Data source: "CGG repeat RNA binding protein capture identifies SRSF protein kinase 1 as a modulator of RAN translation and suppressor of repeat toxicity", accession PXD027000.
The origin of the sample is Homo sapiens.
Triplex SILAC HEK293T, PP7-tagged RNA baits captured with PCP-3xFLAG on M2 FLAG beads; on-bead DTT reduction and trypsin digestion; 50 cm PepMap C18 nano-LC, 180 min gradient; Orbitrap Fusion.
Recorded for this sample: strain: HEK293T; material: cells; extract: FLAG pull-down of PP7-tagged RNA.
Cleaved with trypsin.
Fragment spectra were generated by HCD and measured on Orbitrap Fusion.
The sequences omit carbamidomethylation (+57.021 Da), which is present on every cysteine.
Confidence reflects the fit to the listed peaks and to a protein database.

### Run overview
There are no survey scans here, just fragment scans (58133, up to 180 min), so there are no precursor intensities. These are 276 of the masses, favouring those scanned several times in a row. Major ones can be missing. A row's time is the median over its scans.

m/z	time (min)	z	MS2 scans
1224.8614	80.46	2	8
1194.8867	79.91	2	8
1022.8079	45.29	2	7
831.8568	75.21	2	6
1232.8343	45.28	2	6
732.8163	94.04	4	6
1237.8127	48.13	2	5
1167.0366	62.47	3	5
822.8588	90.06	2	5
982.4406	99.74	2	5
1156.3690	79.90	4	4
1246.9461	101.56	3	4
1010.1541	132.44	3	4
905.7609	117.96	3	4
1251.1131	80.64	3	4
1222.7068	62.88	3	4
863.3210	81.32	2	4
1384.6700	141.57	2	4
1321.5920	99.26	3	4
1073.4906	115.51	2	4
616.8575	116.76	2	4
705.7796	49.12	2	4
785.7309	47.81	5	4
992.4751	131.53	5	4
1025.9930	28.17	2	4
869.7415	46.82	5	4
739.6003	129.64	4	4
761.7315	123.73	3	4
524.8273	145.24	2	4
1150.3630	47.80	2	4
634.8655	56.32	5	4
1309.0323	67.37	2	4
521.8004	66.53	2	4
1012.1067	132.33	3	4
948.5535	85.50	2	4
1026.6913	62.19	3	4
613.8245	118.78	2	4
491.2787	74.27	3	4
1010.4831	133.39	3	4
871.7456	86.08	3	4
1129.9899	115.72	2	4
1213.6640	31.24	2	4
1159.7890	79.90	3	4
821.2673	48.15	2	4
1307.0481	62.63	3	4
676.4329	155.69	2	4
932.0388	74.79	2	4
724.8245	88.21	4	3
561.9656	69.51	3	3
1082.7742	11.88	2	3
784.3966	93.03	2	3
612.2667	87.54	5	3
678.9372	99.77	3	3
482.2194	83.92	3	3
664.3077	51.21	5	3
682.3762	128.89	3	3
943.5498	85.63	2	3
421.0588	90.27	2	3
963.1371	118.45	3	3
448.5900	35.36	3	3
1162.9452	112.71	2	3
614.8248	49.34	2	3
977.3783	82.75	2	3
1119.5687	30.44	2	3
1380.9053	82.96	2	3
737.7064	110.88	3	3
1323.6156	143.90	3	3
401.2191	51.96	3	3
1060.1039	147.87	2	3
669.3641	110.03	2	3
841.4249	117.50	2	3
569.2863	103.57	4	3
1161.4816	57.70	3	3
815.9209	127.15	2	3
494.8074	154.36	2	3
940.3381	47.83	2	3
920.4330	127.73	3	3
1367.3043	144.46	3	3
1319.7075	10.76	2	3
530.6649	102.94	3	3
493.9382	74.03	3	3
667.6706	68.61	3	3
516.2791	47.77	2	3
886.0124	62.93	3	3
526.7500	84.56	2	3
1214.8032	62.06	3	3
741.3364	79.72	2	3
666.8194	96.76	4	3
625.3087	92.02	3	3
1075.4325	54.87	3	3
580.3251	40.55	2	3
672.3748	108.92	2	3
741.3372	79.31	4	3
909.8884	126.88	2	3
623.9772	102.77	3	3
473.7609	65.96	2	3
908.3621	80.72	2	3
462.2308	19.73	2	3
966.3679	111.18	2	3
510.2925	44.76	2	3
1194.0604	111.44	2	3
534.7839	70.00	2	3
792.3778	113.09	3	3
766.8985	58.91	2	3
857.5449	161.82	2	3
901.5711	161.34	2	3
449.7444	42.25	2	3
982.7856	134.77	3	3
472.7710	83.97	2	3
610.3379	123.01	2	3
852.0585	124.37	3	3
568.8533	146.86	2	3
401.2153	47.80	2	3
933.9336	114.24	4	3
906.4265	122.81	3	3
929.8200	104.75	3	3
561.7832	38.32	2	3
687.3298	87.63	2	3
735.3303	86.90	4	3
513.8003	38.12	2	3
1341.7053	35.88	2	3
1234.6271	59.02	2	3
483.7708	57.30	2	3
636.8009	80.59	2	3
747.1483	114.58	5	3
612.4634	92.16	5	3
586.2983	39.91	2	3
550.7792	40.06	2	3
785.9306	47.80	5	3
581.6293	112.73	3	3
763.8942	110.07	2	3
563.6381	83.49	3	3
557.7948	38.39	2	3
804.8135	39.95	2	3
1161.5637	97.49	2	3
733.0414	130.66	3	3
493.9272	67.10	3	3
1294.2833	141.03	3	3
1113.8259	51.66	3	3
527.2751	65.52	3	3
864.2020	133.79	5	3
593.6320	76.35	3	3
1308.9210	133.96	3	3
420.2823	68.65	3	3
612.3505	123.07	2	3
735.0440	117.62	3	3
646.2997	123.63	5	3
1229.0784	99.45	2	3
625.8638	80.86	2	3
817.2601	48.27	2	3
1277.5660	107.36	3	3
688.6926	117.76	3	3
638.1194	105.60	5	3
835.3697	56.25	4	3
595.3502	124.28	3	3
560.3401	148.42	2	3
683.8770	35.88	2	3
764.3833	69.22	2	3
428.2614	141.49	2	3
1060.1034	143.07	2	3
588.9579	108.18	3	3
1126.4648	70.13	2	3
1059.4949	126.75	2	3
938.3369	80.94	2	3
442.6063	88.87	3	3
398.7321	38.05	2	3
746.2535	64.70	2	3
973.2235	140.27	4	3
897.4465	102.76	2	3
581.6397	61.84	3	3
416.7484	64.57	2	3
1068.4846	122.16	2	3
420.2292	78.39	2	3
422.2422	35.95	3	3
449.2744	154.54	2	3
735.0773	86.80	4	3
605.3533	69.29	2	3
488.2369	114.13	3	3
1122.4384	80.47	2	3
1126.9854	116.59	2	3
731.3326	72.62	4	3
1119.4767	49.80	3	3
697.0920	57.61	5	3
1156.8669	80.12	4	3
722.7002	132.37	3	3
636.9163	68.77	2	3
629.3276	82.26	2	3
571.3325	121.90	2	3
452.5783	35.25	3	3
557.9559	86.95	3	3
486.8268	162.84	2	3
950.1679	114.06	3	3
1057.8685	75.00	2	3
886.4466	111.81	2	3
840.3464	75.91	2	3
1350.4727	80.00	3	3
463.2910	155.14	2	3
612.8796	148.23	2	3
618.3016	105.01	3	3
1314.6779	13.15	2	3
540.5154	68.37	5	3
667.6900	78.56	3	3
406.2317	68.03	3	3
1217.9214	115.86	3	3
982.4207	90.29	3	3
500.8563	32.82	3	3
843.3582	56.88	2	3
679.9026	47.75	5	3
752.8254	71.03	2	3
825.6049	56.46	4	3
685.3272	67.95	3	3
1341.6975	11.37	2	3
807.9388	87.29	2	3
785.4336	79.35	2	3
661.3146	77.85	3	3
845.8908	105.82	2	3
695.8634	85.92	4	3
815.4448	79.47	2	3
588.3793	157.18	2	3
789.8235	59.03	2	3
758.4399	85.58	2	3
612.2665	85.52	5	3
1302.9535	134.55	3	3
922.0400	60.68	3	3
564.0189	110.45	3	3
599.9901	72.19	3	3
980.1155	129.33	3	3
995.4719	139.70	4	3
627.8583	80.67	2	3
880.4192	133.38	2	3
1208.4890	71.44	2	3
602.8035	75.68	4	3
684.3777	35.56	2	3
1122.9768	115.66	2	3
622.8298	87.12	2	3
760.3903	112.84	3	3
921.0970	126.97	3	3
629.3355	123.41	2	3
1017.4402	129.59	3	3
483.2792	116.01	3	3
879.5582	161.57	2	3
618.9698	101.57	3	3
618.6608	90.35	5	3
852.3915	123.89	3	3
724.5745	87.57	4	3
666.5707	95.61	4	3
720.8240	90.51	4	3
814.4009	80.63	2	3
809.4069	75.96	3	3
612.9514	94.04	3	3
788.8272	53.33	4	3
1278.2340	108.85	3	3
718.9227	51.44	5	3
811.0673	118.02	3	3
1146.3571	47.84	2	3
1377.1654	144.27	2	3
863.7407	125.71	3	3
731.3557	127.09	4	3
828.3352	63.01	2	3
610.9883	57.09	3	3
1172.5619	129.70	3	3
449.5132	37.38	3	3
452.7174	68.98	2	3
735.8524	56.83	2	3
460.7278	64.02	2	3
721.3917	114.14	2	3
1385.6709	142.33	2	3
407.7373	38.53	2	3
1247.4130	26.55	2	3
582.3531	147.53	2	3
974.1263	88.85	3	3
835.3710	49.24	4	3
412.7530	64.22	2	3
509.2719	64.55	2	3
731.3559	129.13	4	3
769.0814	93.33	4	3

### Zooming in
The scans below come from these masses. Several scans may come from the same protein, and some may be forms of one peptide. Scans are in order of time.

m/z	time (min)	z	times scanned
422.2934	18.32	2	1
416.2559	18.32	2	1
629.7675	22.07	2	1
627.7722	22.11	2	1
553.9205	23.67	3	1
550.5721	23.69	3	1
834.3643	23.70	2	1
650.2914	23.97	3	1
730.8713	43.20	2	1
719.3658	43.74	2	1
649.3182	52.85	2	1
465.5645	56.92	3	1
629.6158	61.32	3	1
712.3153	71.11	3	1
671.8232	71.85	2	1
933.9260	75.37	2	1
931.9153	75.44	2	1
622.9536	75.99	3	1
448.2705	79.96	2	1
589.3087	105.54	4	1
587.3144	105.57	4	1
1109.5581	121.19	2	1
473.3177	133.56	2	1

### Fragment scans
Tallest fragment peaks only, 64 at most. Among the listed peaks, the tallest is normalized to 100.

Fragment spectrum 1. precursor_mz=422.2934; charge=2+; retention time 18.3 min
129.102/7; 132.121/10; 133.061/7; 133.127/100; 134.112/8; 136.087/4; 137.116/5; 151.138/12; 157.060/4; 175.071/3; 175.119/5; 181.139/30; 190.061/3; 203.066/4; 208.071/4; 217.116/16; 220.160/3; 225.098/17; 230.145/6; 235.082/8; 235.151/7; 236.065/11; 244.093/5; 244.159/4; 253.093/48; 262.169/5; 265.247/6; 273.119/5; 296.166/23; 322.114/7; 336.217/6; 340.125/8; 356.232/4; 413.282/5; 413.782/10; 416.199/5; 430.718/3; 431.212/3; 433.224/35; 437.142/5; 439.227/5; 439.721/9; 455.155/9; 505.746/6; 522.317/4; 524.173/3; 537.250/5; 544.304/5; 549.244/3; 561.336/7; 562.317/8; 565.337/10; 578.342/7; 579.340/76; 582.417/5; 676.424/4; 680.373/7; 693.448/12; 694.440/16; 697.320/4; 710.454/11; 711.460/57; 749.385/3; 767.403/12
Interpretation: K[+4.0251]K[+4.0251]GVSGQK[+4.0251]
Estimated confidence: secure
Fragment assignments: [(133.127, "y1-H2O"), (579.340, "y6"), (711.460, "y7"), (151.138, "y1"), (693.448, "b7"), (413.782, "prec-NH3^2"), (562.317, "y6-NH3"), (134.112, "y1-NH3"), (336.217, "y3"), (265.247, "b2"), (273.119, "int SGQ"), (262.169, "y2-NH3"), (522.317, "y5"), (676.424, "b7-NH3"), (356.232, "y7^2")]

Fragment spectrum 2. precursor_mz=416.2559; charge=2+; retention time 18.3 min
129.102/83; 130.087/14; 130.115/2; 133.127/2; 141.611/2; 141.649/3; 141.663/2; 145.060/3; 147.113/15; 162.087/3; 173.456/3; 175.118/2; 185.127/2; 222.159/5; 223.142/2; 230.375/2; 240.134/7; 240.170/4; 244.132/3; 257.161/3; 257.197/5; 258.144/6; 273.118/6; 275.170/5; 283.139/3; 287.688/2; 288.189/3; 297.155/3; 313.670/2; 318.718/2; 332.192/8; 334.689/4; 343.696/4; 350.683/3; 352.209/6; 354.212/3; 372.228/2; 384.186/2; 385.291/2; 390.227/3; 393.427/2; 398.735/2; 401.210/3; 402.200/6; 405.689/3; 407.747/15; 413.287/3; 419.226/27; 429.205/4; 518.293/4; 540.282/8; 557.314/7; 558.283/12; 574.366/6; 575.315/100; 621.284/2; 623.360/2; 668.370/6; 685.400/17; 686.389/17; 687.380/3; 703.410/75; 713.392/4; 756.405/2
Interpretation: KKGVSGQK
Estimated confidence: secure
Fragment assignments: [(575.315, "y6"), (129.102, "y1-H2O"), (703.410, "y7"), (419.226, "y4"), (685.400, "b7"), (686.389, "y7-NH3"), (407.747, "prec-NH3^2"), (147.113, "y1"), (130.087, "y1-NH3"), (558.283, "y6-NH3"), (332.192, "y3"), (668.370, "b7-NH3"), (352.209, "y7^2"), (258.144, "y2-NH3"), (273.118, "int SGQ"), (402.200, "y4-NH3"), (257.197, "b2"), (275.170, "y2"), (240.170, "b2-NH3"), (518.293, "y5"), (343.696, "y7-NH3^2"), (334.689, "b7-NH3^2"), (413.287, "b4"), (145.060, "int SG"), (401.210, "y4-H2O"), (257.161, "y2-H2O"), (244.132, "int GVS"), (385.291, "a4")]

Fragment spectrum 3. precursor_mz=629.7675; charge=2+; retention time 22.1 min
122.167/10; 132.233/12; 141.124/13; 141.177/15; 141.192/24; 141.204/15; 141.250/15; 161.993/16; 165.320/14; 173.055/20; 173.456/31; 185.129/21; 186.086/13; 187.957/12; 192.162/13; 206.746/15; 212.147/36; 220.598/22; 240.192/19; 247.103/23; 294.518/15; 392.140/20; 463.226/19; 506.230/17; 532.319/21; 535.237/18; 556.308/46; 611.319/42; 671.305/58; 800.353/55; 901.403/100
Interpretation: DGGQTESNEEGK[+8.0142]
Estimated confidence: probable
Fragment assignments: [(901.403, "y8"), (671.305, "y6"), (800.353, "y7"), (212.147, "y2"), (173.055, "b2"), (535.237, "y10-NH3^2"), (506.230, "y9-H2O^2")]

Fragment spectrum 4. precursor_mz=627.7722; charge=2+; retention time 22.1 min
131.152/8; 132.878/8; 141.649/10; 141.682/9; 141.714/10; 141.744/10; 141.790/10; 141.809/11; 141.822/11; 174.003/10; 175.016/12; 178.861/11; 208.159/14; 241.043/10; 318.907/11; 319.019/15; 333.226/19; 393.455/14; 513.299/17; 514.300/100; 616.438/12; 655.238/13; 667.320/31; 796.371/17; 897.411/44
Relative to scan 3, the neutral mass is about 3.99 Da lighter. Shifted by that mass: scan 3's y2 to 208.159, y6 to 667.320, y7 to 796.371, y8 to 897.411.
Interpretation: DGGQTESNEEGK[+4.0251]
Estimated confidence: probable
Fragment assignments: [(897.411, "y8"), (667.320, "y6"), (796.371, "y7"), (208.159, "y2")]

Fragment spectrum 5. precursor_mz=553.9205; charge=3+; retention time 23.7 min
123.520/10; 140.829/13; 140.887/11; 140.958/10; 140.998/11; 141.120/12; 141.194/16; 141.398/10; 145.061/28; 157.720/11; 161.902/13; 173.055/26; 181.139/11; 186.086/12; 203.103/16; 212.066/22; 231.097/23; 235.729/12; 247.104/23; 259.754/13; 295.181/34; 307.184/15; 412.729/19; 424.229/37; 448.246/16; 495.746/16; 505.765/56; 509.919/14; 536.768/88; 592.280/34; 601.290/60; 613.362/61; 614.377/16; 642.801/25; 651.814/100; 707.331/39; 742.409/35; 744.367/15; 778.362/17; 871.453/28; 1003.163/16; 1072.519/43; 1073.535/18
Against scan 3, this peptide measures about 401.22 Da heavier. The peaks in common include scan 3's b2. Moved by the same mass: that scan's y2 to 613.362 (y5 here), y6 to 1072.519 (y9 here).
Interpretation: DGGQTESNEEGK[+4.0251]ENR[+6.0201]
Estimated confidence: secure
Fragment assignments: [(651.814, "y11^2"), (536.768, "y9^2"), (613.362, "y5"), (601.290, "y10^2"), (1072.519, "y9"), (707.331, "y12-NH3^2"), (424.229, "y3"), (742.409, "y6"), (592.280, "y10-H2O^2"), (295.181, "y2"), (145.061, "a2"), (871.453, "y7"), (173.055, "b2"), (642.801, "y11-H2O^2"), (231.097, "int TE"), (212.066, "b3-H2O"), (203.103, "int TE-CO"), (307.184, "y5^2"), (186.086, "int GQ"), (181.139, "y1")]

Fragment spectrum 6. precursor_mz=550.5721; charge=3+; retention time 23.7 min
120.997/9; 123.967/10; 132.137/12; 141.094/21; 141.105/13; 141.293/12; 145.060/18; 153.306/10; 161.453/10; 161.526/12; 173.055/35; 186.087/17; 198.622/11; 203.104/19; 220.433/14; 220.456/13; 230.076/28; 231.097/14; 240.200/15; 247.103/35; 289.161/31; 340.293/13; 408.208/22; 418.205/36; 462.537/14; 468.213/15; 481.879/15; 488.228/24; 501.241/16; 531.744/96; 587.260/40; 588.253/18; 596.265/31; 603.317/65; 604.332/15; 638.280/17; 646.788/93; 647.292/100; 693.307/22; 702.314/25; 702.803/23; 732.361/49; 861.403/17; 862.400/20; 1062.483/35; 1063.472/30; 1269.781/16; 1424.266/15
Relative to scan 5, the neutral mass is about 10.05 Da lighter. The peaks in common include that scan's b2. Moved by the same mass, divided by the ion's charge: scan 5's y5 to 603.317, y6 to 732.361, y7 to 861.403, y9 to 1062.483, y9^2 to 531.744.
Interpretation: DGGQTESNEEGKENR
Estimated confidence: secure
Fragment assignments: [(647.292, "y11^2+i"), (531.744, "y9^2"), (646.788, "y11^2"), (603.317, "y5"), (732.361, "y6"), (587.260, "y10-H2O^2"), (418.205, "y3"), (1062.483, "y9"), (173.055, "b2"), (596.265, "y10^2"), (289.161, "y2"), (230.076, "b3"), (702.314, "y12-NH3^2"), (488.228, "y8^2"), (203.104, "int TE-CO"), (145.060, "a2"), (638.280, "y11-NH3^2"), (861.403, "y7"), (186.087, "int GQ"), (231.097, "int TE")]

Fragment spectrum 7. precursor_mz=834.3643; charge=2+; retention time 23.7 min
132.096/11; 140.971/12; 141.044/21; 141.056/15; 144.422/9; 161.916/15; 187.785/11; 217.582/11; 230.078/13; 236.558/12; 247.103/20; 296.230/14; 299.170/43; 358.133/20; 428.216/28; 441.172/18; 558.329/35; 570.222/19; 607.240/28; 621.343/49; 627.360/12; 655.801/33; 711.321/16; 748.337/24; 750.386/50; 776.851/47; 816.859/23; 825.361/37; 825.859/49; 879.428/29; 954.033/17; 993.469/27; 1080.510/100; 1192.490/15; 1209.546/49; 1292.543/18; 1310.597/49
Relative to scan 6, the neutral mass is about 18.02 Da heavier. Recurring here: that scan's b3. Shifted by that mass, divided by the ion's charge: that scan's y5 to 621.343, y6 to 750.386, y7 to 879.428, y9 to 1080.510, y11^2 to 655.801.
Interpretation: DGGQTESNEEGK[+8.0142]ENR[+10.0083]
Estimated confidence: secure
Fragment assignments: [(1080.510, "y9"), (750.386, "y6"), (825.859, "prec-NH3^2"), (621.343, "y5"), (1209.546, "y10"), (1310.597, "y11"), (776.851, "y14^2"), (299.170, "y2"), (825.361, "prec-H2O^2"), (655.801, "y11^2"), (879.428, "y7"), (428.216, "y3"), (993.469, "y8"), (748.337, "y13^2"), (358.133, "b4"), (570.222, "b6-H2O"), (441.172, "b5-H2O"), (711.321, "y12-NH3^2"), (230.078, "b3")]

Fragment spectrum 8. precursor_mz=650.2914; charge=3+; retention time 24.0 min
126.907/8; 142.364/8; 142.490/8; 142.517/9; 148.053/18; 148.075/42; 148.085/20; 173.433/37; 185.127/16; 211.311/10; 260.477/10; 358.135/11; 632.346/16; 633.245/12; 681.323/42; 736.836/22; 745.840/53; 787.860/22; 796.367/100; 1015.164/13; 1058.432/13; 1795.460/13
Relative to scan 6, this peptide measures about 299.16 Da heavier. Shifted by that mass, divided by the ion's charge: scan 6's y9^2 to 681.323 (y11^2 here), y10^2 to 745.840 (y12^2 here), y11^2 to 796.367 (y13^2 here).
Interpretation: DGGQTESNEEGK[+8.0142]ENR[+10.0083]DR[+10.0083]
Estimated confidence: probable
Fragment assignments: [(796.367, "y13^2"), (745.840, "y12^2"), (681.323, "y11^2"), (736.836, "y12-H2O^2"), (787.860, "y13-NH3^2"), (185.127, "y1"), (358.135, "b4")]

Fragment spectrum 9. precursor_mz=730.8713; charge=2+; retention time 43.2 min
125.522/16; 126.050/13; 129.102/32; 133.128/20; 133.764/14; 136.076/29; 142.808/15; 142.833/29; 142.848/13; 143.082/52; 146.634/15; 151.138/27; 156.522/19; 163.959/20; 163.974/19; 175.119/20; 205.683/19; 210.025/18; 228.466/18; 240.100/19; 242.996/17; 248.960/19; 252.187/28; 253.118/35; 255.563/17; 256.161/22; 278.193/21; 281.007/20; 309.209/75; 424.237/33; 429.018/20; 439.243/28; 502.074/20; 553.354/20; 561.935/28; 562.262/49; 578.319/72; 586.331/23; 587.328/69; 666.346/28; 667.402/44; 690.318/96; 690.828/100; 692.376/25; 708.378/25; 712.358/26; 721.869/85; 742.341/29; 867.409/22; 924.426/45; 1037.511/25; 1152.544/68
Interpretation: EFR[+6.0201]GQENGLDGTK[+4.0251]
Estimated confidence: secure
Fragment assignments: [(721.869, "prec-H2O^2"), (309.209, "y3"), (1152.544, "b10"), (924.426, "b8"), (424.237, "y4"), (666.346, "y12^2"), (252.187, "y2"), (439.243, "b3"), (151.138, "y1"), (1037.511, "b9"), (708.378, "y7"), (867.409, "b7"), (133.128, "y1-H2O")]

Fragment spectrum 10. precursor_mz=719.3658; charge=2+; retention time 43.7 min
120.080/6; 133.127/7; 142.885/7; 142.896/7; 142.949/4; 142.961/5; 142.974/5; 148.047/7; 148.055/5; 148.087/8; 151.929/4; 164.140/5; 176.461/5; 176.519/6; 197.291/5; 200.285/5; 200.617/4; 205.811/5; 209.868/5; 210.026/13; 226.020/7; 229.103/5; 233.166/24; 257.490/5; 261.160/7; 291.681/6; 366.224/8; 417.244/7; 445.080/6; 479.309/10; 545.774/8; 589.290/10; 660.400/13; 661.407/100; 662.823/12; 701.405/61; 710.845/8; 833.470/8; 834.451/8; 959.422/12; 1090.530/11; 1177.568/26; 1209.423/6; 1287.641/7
Interpretation: IFSGSSHQDLSQK[+4.0251]
Estimated confidence: uncertain
Lower-ranked matches: LFSGSSHQDLSQK[+4.0251] [outside chance]
The sequence fits with Ile and with Leu.
Fragment assignments under the best match: [(1177.568, "y11"), (233.166, "a2"), (662.823, "y12^2"), (959.422, "b9"), (1090.530, "y10"), (479.309, "y4"), (589.290, "y11^2"), (366.224, "y3"), (545.774, "y10^2"), (710.845, "prec-NH3^2"), (133.127, "y1-H2O"), (261.160, "b2"), (120.080, "imm(F)")]

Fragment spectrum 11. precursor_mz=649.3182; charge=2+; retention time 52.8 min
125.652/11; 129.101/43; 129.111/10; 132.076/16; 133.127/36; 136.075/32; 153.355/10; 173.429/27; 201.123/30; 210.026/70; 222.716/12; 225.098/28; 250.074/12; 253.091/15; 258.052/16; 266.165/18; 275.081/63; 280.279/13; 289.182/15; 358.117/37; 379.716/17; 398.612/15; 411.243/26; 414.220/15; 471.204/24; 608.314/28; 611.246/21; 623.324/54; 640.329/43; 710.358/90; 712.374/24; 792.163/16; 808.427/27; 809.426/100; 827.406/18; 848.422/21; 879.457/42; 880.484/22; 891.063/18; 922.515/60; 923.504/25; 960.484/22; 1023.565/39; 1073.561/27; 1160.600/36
Interpretation: NCTIVSPDAGGAK[+8.0142]
Estimated confidence: secure
Fragment assignments: [(809.426, "y9"), (710.358, "y8"), (275.081, "b2"), (922.515, "y10"), (623.324, "y7"), (1023.565, "y11"), (358.117, "b3-H2O"), (411.243, "y5"), (471.204, "b4-H2O"), (258.052, "b2-NH3")]

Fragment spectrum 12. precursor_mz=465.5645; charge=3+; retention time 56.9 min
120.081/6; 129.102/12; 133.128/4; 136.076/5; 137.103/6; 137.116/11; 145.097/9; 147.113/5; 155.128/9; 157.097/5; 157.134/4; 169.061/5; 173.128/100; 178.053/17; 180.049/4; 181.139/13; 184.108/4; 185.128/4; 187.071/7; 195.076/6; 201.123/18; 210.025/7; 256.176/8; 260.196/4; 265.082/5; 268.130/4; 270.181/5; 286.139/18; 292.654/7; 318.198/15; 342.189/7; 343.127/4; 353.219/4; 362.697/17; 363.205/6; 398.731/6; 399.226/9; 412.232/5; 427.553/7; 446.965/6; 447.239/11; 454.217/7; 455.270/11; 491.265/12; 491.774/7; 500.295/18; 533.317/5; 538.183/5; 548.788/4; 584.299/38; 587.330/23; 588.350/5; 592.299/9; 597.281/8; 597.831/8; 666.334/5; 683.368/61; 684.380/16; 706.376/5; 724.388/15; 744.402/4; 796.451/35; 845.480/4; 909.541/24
Interpretation: NPSDSAVHSPFTK[+8.0142]
Estimated confidence: secure
Fragment assignments: [(587.330, "y5"), (500.295, "y4"), (362.697, "y6^2"), (724.388, "y6"), (491.265, "y9^2"), (137.116, "y1-H2O"), (155.128, "y1"), (592.299, "y11^2"), (256.176, "y2"), (427.553, "y12^3"), (195.076, "b2-NH3"), (120.081, "imm(F)"), (412.232, "y7^2"), (706.376, "y6-H2O"), (548.788, "y10^2"), (184.108, "a2")]

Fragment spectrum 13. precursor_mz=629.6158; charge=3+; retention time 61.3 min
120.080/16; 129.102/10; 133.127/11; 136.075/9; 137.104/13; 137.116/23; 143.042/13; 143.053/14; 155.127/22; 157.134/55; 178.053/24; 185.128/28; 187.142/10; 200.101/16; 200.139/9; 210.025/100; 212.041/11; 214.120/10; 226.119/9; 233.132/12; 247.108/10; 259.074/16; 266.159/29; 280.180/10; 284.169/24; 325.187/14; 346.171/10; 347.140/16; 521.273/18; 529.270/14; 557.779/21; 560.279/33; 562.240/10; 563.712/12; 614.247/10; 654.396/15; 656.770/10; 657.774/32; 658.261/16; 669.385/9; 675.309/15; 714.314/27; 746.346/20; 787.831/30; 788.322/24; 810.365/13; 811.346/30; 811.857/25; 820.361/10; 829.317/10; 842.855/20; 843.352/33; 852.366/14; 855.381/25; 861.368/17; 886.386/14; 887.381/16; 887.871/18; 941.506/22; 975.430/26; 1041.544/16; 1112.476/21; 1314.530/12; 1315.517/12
Interpretation: LAQM[+15.9949]ISDHNDADFEEK[+8.0142]
Estimated confidence: secure
Fragment assignments: [(157.134, "a2"), (560.279, "y4"), (843.352, "y7-H2O"), (657.774, "y11^2"), (787.831, "y13^2"), (266.159, "y2-H2O"), (185.128, "b2"), (714.314, "y12^2"), (975.430, "y8"), (855.381, "y15-CH4SO^2"), (284.169, "y2"), (137.116, "y1-H2O"), (155.127, "y1"), (1112.476, "y9"), (746.346, "y6"), (842.855, "y14-H2O^2"), (861.368, "y7"), (347.140, "int AQM[+15.9949]"), (200.101, "int AQ"), (887.381, "y15^2"), (120.080, "imm(F)"), (675.309, "y5"), (1314.530, "y11"), (562.240, "b10-H2O^2"), (614.247, "y10^2")]

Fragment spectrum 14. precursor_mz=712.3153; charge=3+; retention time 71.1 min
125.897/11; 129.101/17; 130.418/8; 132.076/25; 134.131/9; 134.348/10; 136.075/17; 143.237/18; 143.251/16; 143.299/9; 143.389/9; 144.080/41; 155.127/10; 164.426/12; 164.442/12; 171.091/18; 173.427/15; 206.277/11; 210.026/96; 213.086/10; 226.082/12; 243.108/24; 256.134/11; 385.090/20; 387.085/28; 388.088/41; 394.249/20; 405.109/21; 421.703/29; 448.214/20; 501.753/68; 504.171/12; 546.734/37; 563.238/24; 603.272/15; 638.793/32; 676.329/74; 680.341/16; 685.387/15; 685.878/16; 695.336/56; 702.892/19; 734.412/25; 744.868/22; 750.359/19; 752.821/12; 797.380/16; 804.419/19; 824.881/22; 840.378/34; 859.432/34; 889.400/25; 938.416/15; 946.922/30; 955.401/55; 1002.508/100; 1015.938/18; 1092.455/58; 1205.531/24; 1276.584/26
Interpretation: NQDECVIALHDCNGDVNR[+6.0201]
Estimated confidence: secure
Fragment assignments: [(1092.455, "y9"), (695.336, "y12^2"), (955.401, "y8"), (546.734, "y9^2"), (840.378, "y7"), (638.793, "y11^2"), (946.922, "y16^2"), (1276.584, "y11"), (889.400, "y15^2"), (1205.531, "y10"), (243.108, "b2"), (824.881, "y14^2"), (744.868, "y13^2"), (405.109, "int DEC"), (394.249, "y3"), (680.341, "y6"), (938.416, "y16-NH3^2"), (603.272, "y10^2"), (226.082, "b2-NH3")]

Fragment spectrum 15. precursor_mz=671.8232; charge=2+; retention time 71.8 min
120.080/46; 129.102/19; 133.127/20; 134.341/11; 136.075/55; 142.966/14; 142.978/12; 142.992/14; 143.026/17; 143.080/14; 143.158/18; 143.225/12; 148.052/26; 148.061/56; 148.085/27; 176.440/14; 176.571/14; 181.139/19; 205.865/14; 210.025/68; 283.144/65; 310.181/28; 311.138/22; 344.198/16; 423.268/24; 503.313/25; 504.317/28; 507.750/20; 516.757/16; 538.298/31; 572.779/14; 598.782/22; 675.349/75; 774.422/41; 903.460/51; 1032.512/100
Interpretation: FYEEVHDLER[+6.0201]
Estimated confidence: secure
Fragment assignments: [(1032.512, "y8"), (675.349, "y5"), (283.144, "a2"), (136.075, "imm(Y)"), (903.460, "y7"), (120.080, "imm(F)"), (774.422, "y6"), (538.298, "y4"), (310.181, "y2"), (423.268, "y3"), (311.138, "b2"), (507.750, "y8-H2O^2"), (181.139, "y1"), (516.757, "y8^2")]

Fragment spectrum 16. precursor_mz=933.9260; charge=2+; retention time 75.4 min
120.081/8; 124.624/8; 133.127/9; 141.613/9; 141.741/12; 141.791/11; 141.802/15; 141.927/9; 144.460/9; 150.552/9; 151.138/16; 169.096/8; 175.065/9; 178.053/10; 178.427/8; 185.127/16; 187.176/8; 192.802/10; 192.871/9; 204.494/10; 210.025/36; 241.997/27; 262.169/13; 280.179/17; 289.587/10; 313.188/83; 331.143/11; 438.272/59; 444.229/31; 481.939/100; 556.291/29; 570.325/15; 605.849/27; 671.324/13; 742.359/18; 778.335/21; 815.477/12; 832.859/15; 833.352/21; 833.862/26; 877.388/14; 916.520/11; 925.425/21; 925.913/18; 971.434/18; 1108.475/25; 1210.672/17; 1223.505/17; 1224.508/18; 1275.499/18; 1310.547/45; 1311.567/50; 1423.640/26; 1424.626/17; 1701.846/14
Interpretation: LAQMISDHNDADFEEK[+4.0251]
Estimated confidence: secure
Fragment assignments: [(313.188, "b3"), (1311.567, "b12"), (1310.547, "y11"), (444.229, "b4"), (556.291, "y4"), (833.862, "y14-NH3^2+i"), (1423.640, "y12"), (1108.475, "y9"), (925.425, "prec-NH3^2"), (833.352, "y14-NH3^2"), (1224.508, "y10+i"), (971.434, "y8"), (742.359, "y6"), (1223.505, "y10"), (280.179, "y2"), (151.138, "y1"), (185.127, "b2"), (832.859, "y14-H2O^2"), (877.388, "y15^2"), (262.169, "y2-H2O"), (671.324, "y5"), (331.143, "int AQM"), (133.127, "y1-H2O"), (120.081, "imm(F)")]

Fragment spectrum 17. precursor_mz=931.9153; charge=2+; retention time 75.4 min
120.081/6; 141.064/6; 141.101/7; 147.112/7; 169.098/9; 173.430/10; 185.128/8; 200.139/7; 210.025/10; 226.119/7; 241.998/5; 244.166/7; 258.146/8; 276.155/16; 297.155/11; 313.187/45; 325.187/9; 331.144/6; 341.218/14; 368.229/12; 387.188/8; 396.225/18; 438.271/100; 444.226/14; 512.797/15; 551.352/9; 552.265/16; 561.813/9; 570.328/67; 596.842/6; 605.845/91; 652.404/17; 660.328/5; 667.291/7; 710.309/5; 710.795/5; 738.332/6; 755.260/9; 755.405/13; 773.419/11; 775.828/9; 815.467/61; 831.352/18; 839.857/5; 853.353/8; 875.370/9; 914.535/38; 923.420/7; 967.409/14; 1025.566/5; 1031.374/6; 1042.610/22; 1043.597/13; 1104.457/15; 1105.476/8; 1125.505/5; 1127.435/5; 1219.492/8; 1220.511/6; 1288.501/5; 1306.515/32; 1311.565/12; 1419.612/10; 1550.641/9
Against scan 16, the neutral mass is about 4.02 Da lighter. The peaks in common include scan 16's b2, b3, b4 and b12. Shifted by that mass: scan 16's y1 to 147.112, y2 to 276.155, y4 to 552.265, y5 to 667.291, y6 to 738.332.
Interpretation: LAQMISDHNDADFEEK
Estimated confidence: secure
Fragment assignments: [(313.187, "b3"), (1306.515, "y11"), (831.352, "y14-NH3^2"), (276.155, "y2"), (552.265, "y4"), (1104.457, "y9"), (967.409, "y8"), (444.226, "b4"), (1311.565, "b12"), (1419.612, "y12"), (875.370, "y15^2"), (775.828, "y13^2"), (1550.641, "y13"), (258.146, "y2-H2O"), (185.128, "b2"), (1219.492, "y10"), (387.188, "y3-H2O"), (853.353, "y7"), (667.291, "y5"), (147.112, "y1"), (331.144, "int AQM"), (120.081, "imm(F)"), (738.332, "y6"), (1125.505, "b10"), (1288.501, "y11-H2O"), (710.309, "y12^2"), (839.857, "y14^2")]

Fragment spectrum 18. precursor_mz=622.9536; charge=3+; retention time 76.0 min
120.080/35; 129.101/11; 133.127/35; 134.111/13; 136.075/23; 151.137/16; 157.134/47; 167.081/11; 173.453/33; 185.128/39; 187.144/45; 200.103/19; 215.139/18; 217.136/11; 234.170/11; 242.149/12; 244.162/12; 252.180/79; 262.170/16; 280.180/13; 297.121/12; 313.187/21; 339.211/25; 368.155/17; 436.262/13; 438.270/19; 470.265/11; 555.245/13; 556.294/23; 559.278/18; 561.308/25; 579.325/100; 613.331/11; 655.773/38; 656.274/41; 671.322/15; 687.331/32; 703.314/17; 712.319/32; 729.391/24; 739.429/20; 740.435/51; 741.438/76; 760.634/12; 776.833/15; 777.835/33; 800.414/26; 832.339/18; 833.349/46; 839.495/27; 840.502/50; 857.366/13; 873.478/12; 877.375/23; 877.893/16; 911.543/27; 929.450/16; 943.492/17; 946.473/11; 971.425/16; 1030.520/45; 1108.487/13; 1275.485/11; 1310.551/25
Same neutral mass as scan 16, in a different charge state. The peaks in common include that scan's y1, y2, y4, y5, y8, y9, y11 and y15^2.
Interpretation: LAQMISDHNDADFEEK[+4.0251]
Estimated confidence: secure
Fragment assignments: [(157.134, "a2"), (833.349, "y14-NH3^2"), (656.274, "b12^2"), (185.128, "b2"), (655.773, "y11^2"), (133.127, "y1-H2O"), (120.080, "imm(F)"), (777.835, "y13^2"), (712.319, "y12^2"), (1310.551, "y11"), (556.294, "y4"), (877.375, "y15^2"), (313.187, "b3"), (703.314, "y12-H2O^2"), (971.425, "y8"), (262.170, "y2-H2O"), (151.137, "y1"), (671.322, "y5"), (280.180, "y2"), (857.366, "y7"), (1108.487, "y9"), (134.111, "y1-NH3")]

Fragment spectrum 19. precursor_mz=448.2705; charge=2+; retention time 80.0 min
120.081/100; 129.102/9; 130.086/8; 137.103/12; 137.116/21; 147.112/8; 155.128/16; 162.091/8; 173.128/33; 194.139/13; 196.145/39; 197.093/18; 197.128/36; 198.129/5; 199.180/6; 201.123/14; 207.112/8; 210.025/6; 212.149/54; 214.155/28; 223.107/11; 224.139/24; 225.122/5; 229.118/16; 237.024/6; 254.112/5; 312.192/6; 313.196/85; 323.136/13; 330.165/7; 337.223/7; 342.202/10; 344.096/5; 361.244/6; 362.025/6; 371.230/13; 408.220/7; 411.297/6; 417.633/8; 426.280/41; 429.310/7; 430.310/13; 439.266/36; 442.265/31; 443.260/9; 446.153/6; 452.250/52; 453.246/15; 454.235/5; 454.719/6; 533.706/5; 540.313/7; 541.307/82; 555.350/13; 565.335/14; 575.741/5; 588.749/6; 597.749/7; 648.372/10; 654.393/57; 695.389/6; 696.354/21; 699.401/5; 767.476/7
Interpretation: QLIDITGK[+8.0142]
Estimated confidence: secure
Fragment assignments: [(313.196, "y3"), (541.307, "y5"), (654.393, "y6"), (212.149, "y2"), (452.250, "b4-H2O"), (426.280, "y4"), (439.266, "prec-H2O^2"), (214.155, "a2"), (224.139, "b2-H2O"), (137.116, "y1-H2O"), (229.118, "int ID"), (155.128, "y1"), (565.335, "b5-H2O"), (201.123, "int ID-CO"), (194.139, "y2-H2O"), (342.202, "int LID"), (337.223, "b3-H2O"), (330.165, "int DIT"), (767.476, "y7"), (225.122, "b2-NH3")]

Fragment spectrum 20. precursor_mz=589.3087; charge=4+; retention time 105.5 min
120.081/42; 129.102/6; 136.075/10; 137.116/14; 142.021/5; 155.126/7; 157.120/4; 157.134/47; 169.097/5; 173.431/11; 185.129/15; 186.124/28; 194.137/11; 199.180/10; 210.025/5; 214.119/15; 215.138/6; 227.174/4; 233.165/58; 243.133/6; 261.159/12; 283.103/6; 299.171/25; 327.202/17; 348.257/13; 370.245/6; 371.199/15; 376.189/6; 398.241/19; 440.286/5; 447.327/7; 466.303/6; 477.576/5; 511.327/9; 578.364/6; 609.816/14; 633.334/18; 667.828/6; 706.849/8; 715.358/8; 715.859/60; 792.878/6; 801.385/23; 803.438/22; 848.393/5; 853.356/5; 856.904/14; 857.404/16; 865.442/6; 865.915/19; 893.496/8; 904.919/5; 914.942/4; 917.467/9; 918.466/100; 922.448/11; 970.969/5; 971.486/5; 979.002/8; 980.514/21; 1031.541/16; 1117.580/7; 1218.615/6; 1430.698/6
Interpretation: AINVLLEGNPDTHSWEMVGK[+8.0142]K[+8.0142]
Estimated confidence: secure
Fragment assignments: [(715.859, "y12^2"), (157.134, "a2"), (186.124, "int NV-CO"), (299.171, "b3"), (801.385, "y14^2"), (980.514, "y8"), (398.241, "b4"), (865.915, "y15^2"), (327.202, "int INV"), (857.404, "y15-NH3^2"), (214.119, "int NV"), (185.129, "b2"), (609.816, "y10^2"), (137.116, "y1-H2O"), (856.904, "y15-H2O^2"), (348.257, "y3"), (922.448, "y16^2"), (194.137, "int GK[+8.0142]"), (199.180, "int LL-CO"), (511.327, "b5"), (893.496, "y7"), (706.849, "y12-H2O^2"), (979.002, "y17^2"), (155.126, "y1"), (1117.580, "y9"), (447.327, "y4"), (243.133, "int LE"), (1218.615, "y10"), (792.878, "y14-NH3^2"), (215.138, "int LE-CO"), (1430.698, "y12"), (578.364, "y5"), (370.245, "a4"), (477.576, "y12^3"), (440.286, "int INVL"), (227.174, "int LL")]

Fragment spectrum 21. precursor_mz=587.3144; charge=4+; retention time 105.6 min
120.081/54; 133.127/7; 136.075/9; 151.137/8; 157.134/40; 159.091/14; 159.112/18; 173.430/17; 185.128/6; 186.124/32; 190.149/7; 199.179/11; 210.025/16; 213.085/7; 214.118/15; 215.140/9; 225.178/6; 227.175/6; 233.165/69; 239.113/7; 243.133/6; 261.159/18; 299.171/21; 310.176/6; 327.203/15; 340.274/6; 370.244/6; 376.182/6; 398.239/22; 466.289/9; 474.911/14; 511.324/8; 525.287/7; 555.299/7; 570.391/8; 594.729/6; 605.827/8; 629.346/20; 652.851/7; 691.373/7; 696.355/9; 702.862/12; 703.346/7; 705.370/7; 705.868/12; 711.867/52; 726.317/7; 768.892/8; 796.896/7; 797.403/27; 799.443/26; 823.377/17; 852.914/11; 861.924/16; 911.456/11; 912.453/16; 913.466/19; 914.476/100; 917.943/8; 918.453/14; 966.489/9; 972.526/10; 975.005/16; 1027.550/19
Compared with scan 20, this peptide measures about 7.98 Da lighter. The peaks in common include scan 20's b2, b3, b4 and b5. Shifted by that mass, divided by the ion's charge: that scan's y3 to 340.274, y5 to 570.391, y8 to 972.526, y10^2 to 605.827, y12^2 to 711.867.
Interpretation: AINVLLEGNPDTHSWEMVGK[+4.0251]K[+4.0251]
Estimated confidence: secure
Fragment assignments: [(711.867, "y12^2"), (157.134, "a2"), (797.403, "y14^2"), (398.239, "b4"), (299.171, "b3"), (861.924, "y15^2"), (975.005, "y17^2"), (327.203, "int INV"), (159.091, "imm(W)"), (474.911, "y12^3"), (918.453, "y16^2"), (702.862, "y12-H2O^2"), (852.914, "y15-H2O^2"), (972.526, "y8"), (966.489, "y17-NH3^2"), (511.324, "b5"), (151.137, "y1"), (768.892, "y13^2"), (605.827, "y10^2"), (570.391, "y5"), (703.346, "y12-NH3^2"), (133.127, "y1-H2O"), (555.299, "y9^2"), (185.128, "b2"), (370.244, "a4"), (340.274, "y3")]

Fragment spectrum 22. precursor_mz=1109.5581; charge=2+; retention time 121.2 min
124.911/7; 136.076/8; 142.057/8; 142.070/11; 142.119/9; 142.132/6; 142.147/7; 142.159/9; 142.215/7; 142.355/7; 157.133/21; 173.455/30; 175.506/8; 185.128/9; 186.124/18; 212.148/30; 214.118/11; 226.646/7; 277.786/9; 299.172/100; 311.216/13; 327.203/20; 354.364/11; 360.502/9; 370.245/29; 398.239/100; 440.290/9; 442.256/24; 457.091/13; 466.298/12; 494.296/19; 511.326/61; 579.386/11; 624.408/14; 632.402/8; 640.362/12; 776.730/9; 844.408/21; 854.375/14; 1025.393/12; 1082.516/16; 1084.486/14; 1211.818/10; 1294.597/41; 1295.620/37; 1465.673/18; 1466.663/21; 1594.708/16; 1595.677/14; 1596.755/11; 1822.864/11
Compared with scan 20, this peptide measures about 136.10 Da lighter. Shared peaks include that scan's b2, b3, b4 and b5. Moved by the same mass: scan 20's y3 to 212.148 (y2 here), y4 to 311.216 (y3 here), y5 to 442.256 (y4 here), y8 to 844.408 (y7 here), y10 to 1082.516 (y9 here).
Interpretation: AINVLLEGNPDTHSWEMVGK[+8.0142]
Estimated confidence: secure
Fragment assignments: [(398.239, "b4"), (299.172, "b3"), (511.326, "b5"), (1294.597, "y11"), (212.148, "y2"), (370.245, "a4"), (442.256, "y4"), (844.408, "y7"), (157.133, "a2"), (327.203, "int INV"), (494.296, "b5-NH3"), (1465.673, "y13"), (186.124, "int NV-CO"), (1594.708, "y14"), (1082.516, "y9"), (624.408, "b6"), (311.216, "y3"), (214.118, "int NV"), (185.128, "b2")]

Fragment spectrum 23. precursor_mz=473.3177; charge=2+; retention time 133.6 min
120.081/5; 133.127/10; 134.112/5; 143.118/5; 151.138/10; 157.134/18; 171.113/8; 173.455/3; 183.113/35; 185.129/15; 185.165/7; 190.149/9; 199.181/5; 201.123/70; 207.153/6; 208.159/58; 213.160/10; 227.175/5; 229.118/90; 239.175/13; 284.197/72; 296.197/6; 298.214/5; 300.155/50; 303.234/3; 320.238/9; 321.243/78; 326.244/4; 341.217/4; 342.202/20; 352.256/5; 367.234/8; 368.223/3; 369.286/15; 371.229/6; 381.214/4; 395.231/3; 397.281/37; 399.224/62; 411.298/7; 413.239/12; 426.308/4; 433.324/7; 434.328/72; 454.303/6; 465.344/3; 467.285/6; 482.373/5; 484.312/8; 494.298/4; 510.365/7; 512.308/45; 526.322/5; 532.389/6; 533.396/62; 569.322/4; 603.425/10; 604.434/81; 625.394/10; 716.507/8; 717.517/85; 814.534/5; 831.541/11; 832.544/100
Interpretation: IDLAVLLGK[+4.0251]
Estimated confidence: secure
Fragment assignments: [(832.544, "y8"), (229.118, "b2"), (717.517, "y7"), (604.434, "y6"), (321.243, "y3"), (284.197, "int LAV"), (434.328, "y4"), (201.123, "a2"), (399.224, "int DLAV"), (533.396, "y5"), (208.159, "y2"), (300.155, "int DLA"), (512.308, "b5"), (397.281, "int LAVL"), (342.202, "b3"), (157.134, "int LA-CO"), (185.129, "int LA"), (413.239, "b4"), (213.160, "int VL"), (133.127, "y1-H2O"), (625.394, "b6"), (151.138, "y1"), (190.149, "y2-H2O"), (171.113, "int AV"), (484.312, "a5"), (185.165, "int VL-CO"), (199.181, "int LL-CO"), (814.534, "y8-H2O"), (143.118, "int AV-CO"), (134.112, "y1-NH3"), (227.175, "int LL"), (326.244, "int VLL"), (494.298, "b5-H2O"), (395.231, "b4-H2O"), (303.234, "y3-H2O")]

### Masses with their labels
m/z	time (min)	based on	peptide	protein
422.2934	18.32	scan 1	K[+4.0251]K[+4.0251]GVSGQK[+4.0251]	UBAP2L
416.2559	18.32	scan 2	KKGVSGQK	UBAP2L
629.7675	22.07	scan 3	DGGQTESNEEGK[+8.0142]	UBAP2L
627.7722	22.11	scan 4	DGGQTESNEEGK[+4.0251]	UBAP2L
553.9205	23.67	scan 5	DGGQTESNEEGK[+4.0251]ENR[+6.0201]	UBAP2L
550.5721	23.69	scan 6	DGGQTESNEEGKENR	UBAP2L
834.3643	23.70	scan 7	DGGQTESNEEGK[+8.0142]ENR[+10.0083]	UBAP2L
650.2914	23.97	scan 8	DGGQTESNEEGK[+8.0142]ENR[+10.0083]DR[+10.0083]	UBAP2L
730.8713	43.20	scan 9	EFR[+6.0201]GQENGLDGTK[+4.0251]	UBAP2L
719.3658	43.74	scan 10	IFSGSSHQDLSQK[+4.0251] (only a guess)	PRPS1 (or a close relative), if the peptide is right
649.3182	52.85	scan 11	NCTIVSPDAGGAK[+8.0142]	PRPS1
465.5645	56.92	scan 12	NPSDSAVHSPFTK[+8.0142]	UBAP2L
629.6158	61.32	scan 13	LAQM[+15.9949]ISDHNDADFEEK[+8.0142]	UBAP2L
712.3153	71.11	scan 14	NQDECVIALHDCNGDVNR[+6.0201]	UBAP2L
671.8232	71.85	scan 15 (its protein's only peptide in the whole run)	FYEEVHDLER[+6.0201]	NAP1L1 (or a close relative) (rests on one peptide)
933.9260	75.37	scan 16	LAQMISDHNDADFEEK[+4.0251]	UBAP2L
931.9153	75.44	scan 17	LAQMISDHNDADFEEK	UBAP2L
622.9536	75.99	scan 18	LAQMISDHNDADFEEK[+4.0251]	UBAP2L
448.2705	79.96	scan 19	QLIDITGK[+8.0142]	UBAP2L
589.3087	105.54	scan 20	AINVLLEGNPDTHSWEMVGK[+8.0142]K[+8.0142]	UBAP2L
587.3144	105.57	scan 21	AINVLLEGNPDTHSWEMVGK[+4.0251]K[+4.0251]	UBAP2L
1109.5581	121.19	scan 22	AINVLLEGNPDTHSWEMVGK[+8.0142]	UBAP2L
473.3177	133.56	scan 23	IDLAVLLGK[+4.0251]	UBAP2L

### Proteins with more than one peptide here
- Scans 1, 2, 3, 4, 5, 6, 7, 8, 9, 12, 13, 14, 16, 17, 18, 19, 20, 21, 22 and 23: 12 peptides of Ubiquitin-associated protein 2-like (UBAP2L, Q14157). These scans cover residues 38-53, 56-126, 149-161, 282-290 and 408-420 of its 1087 residues.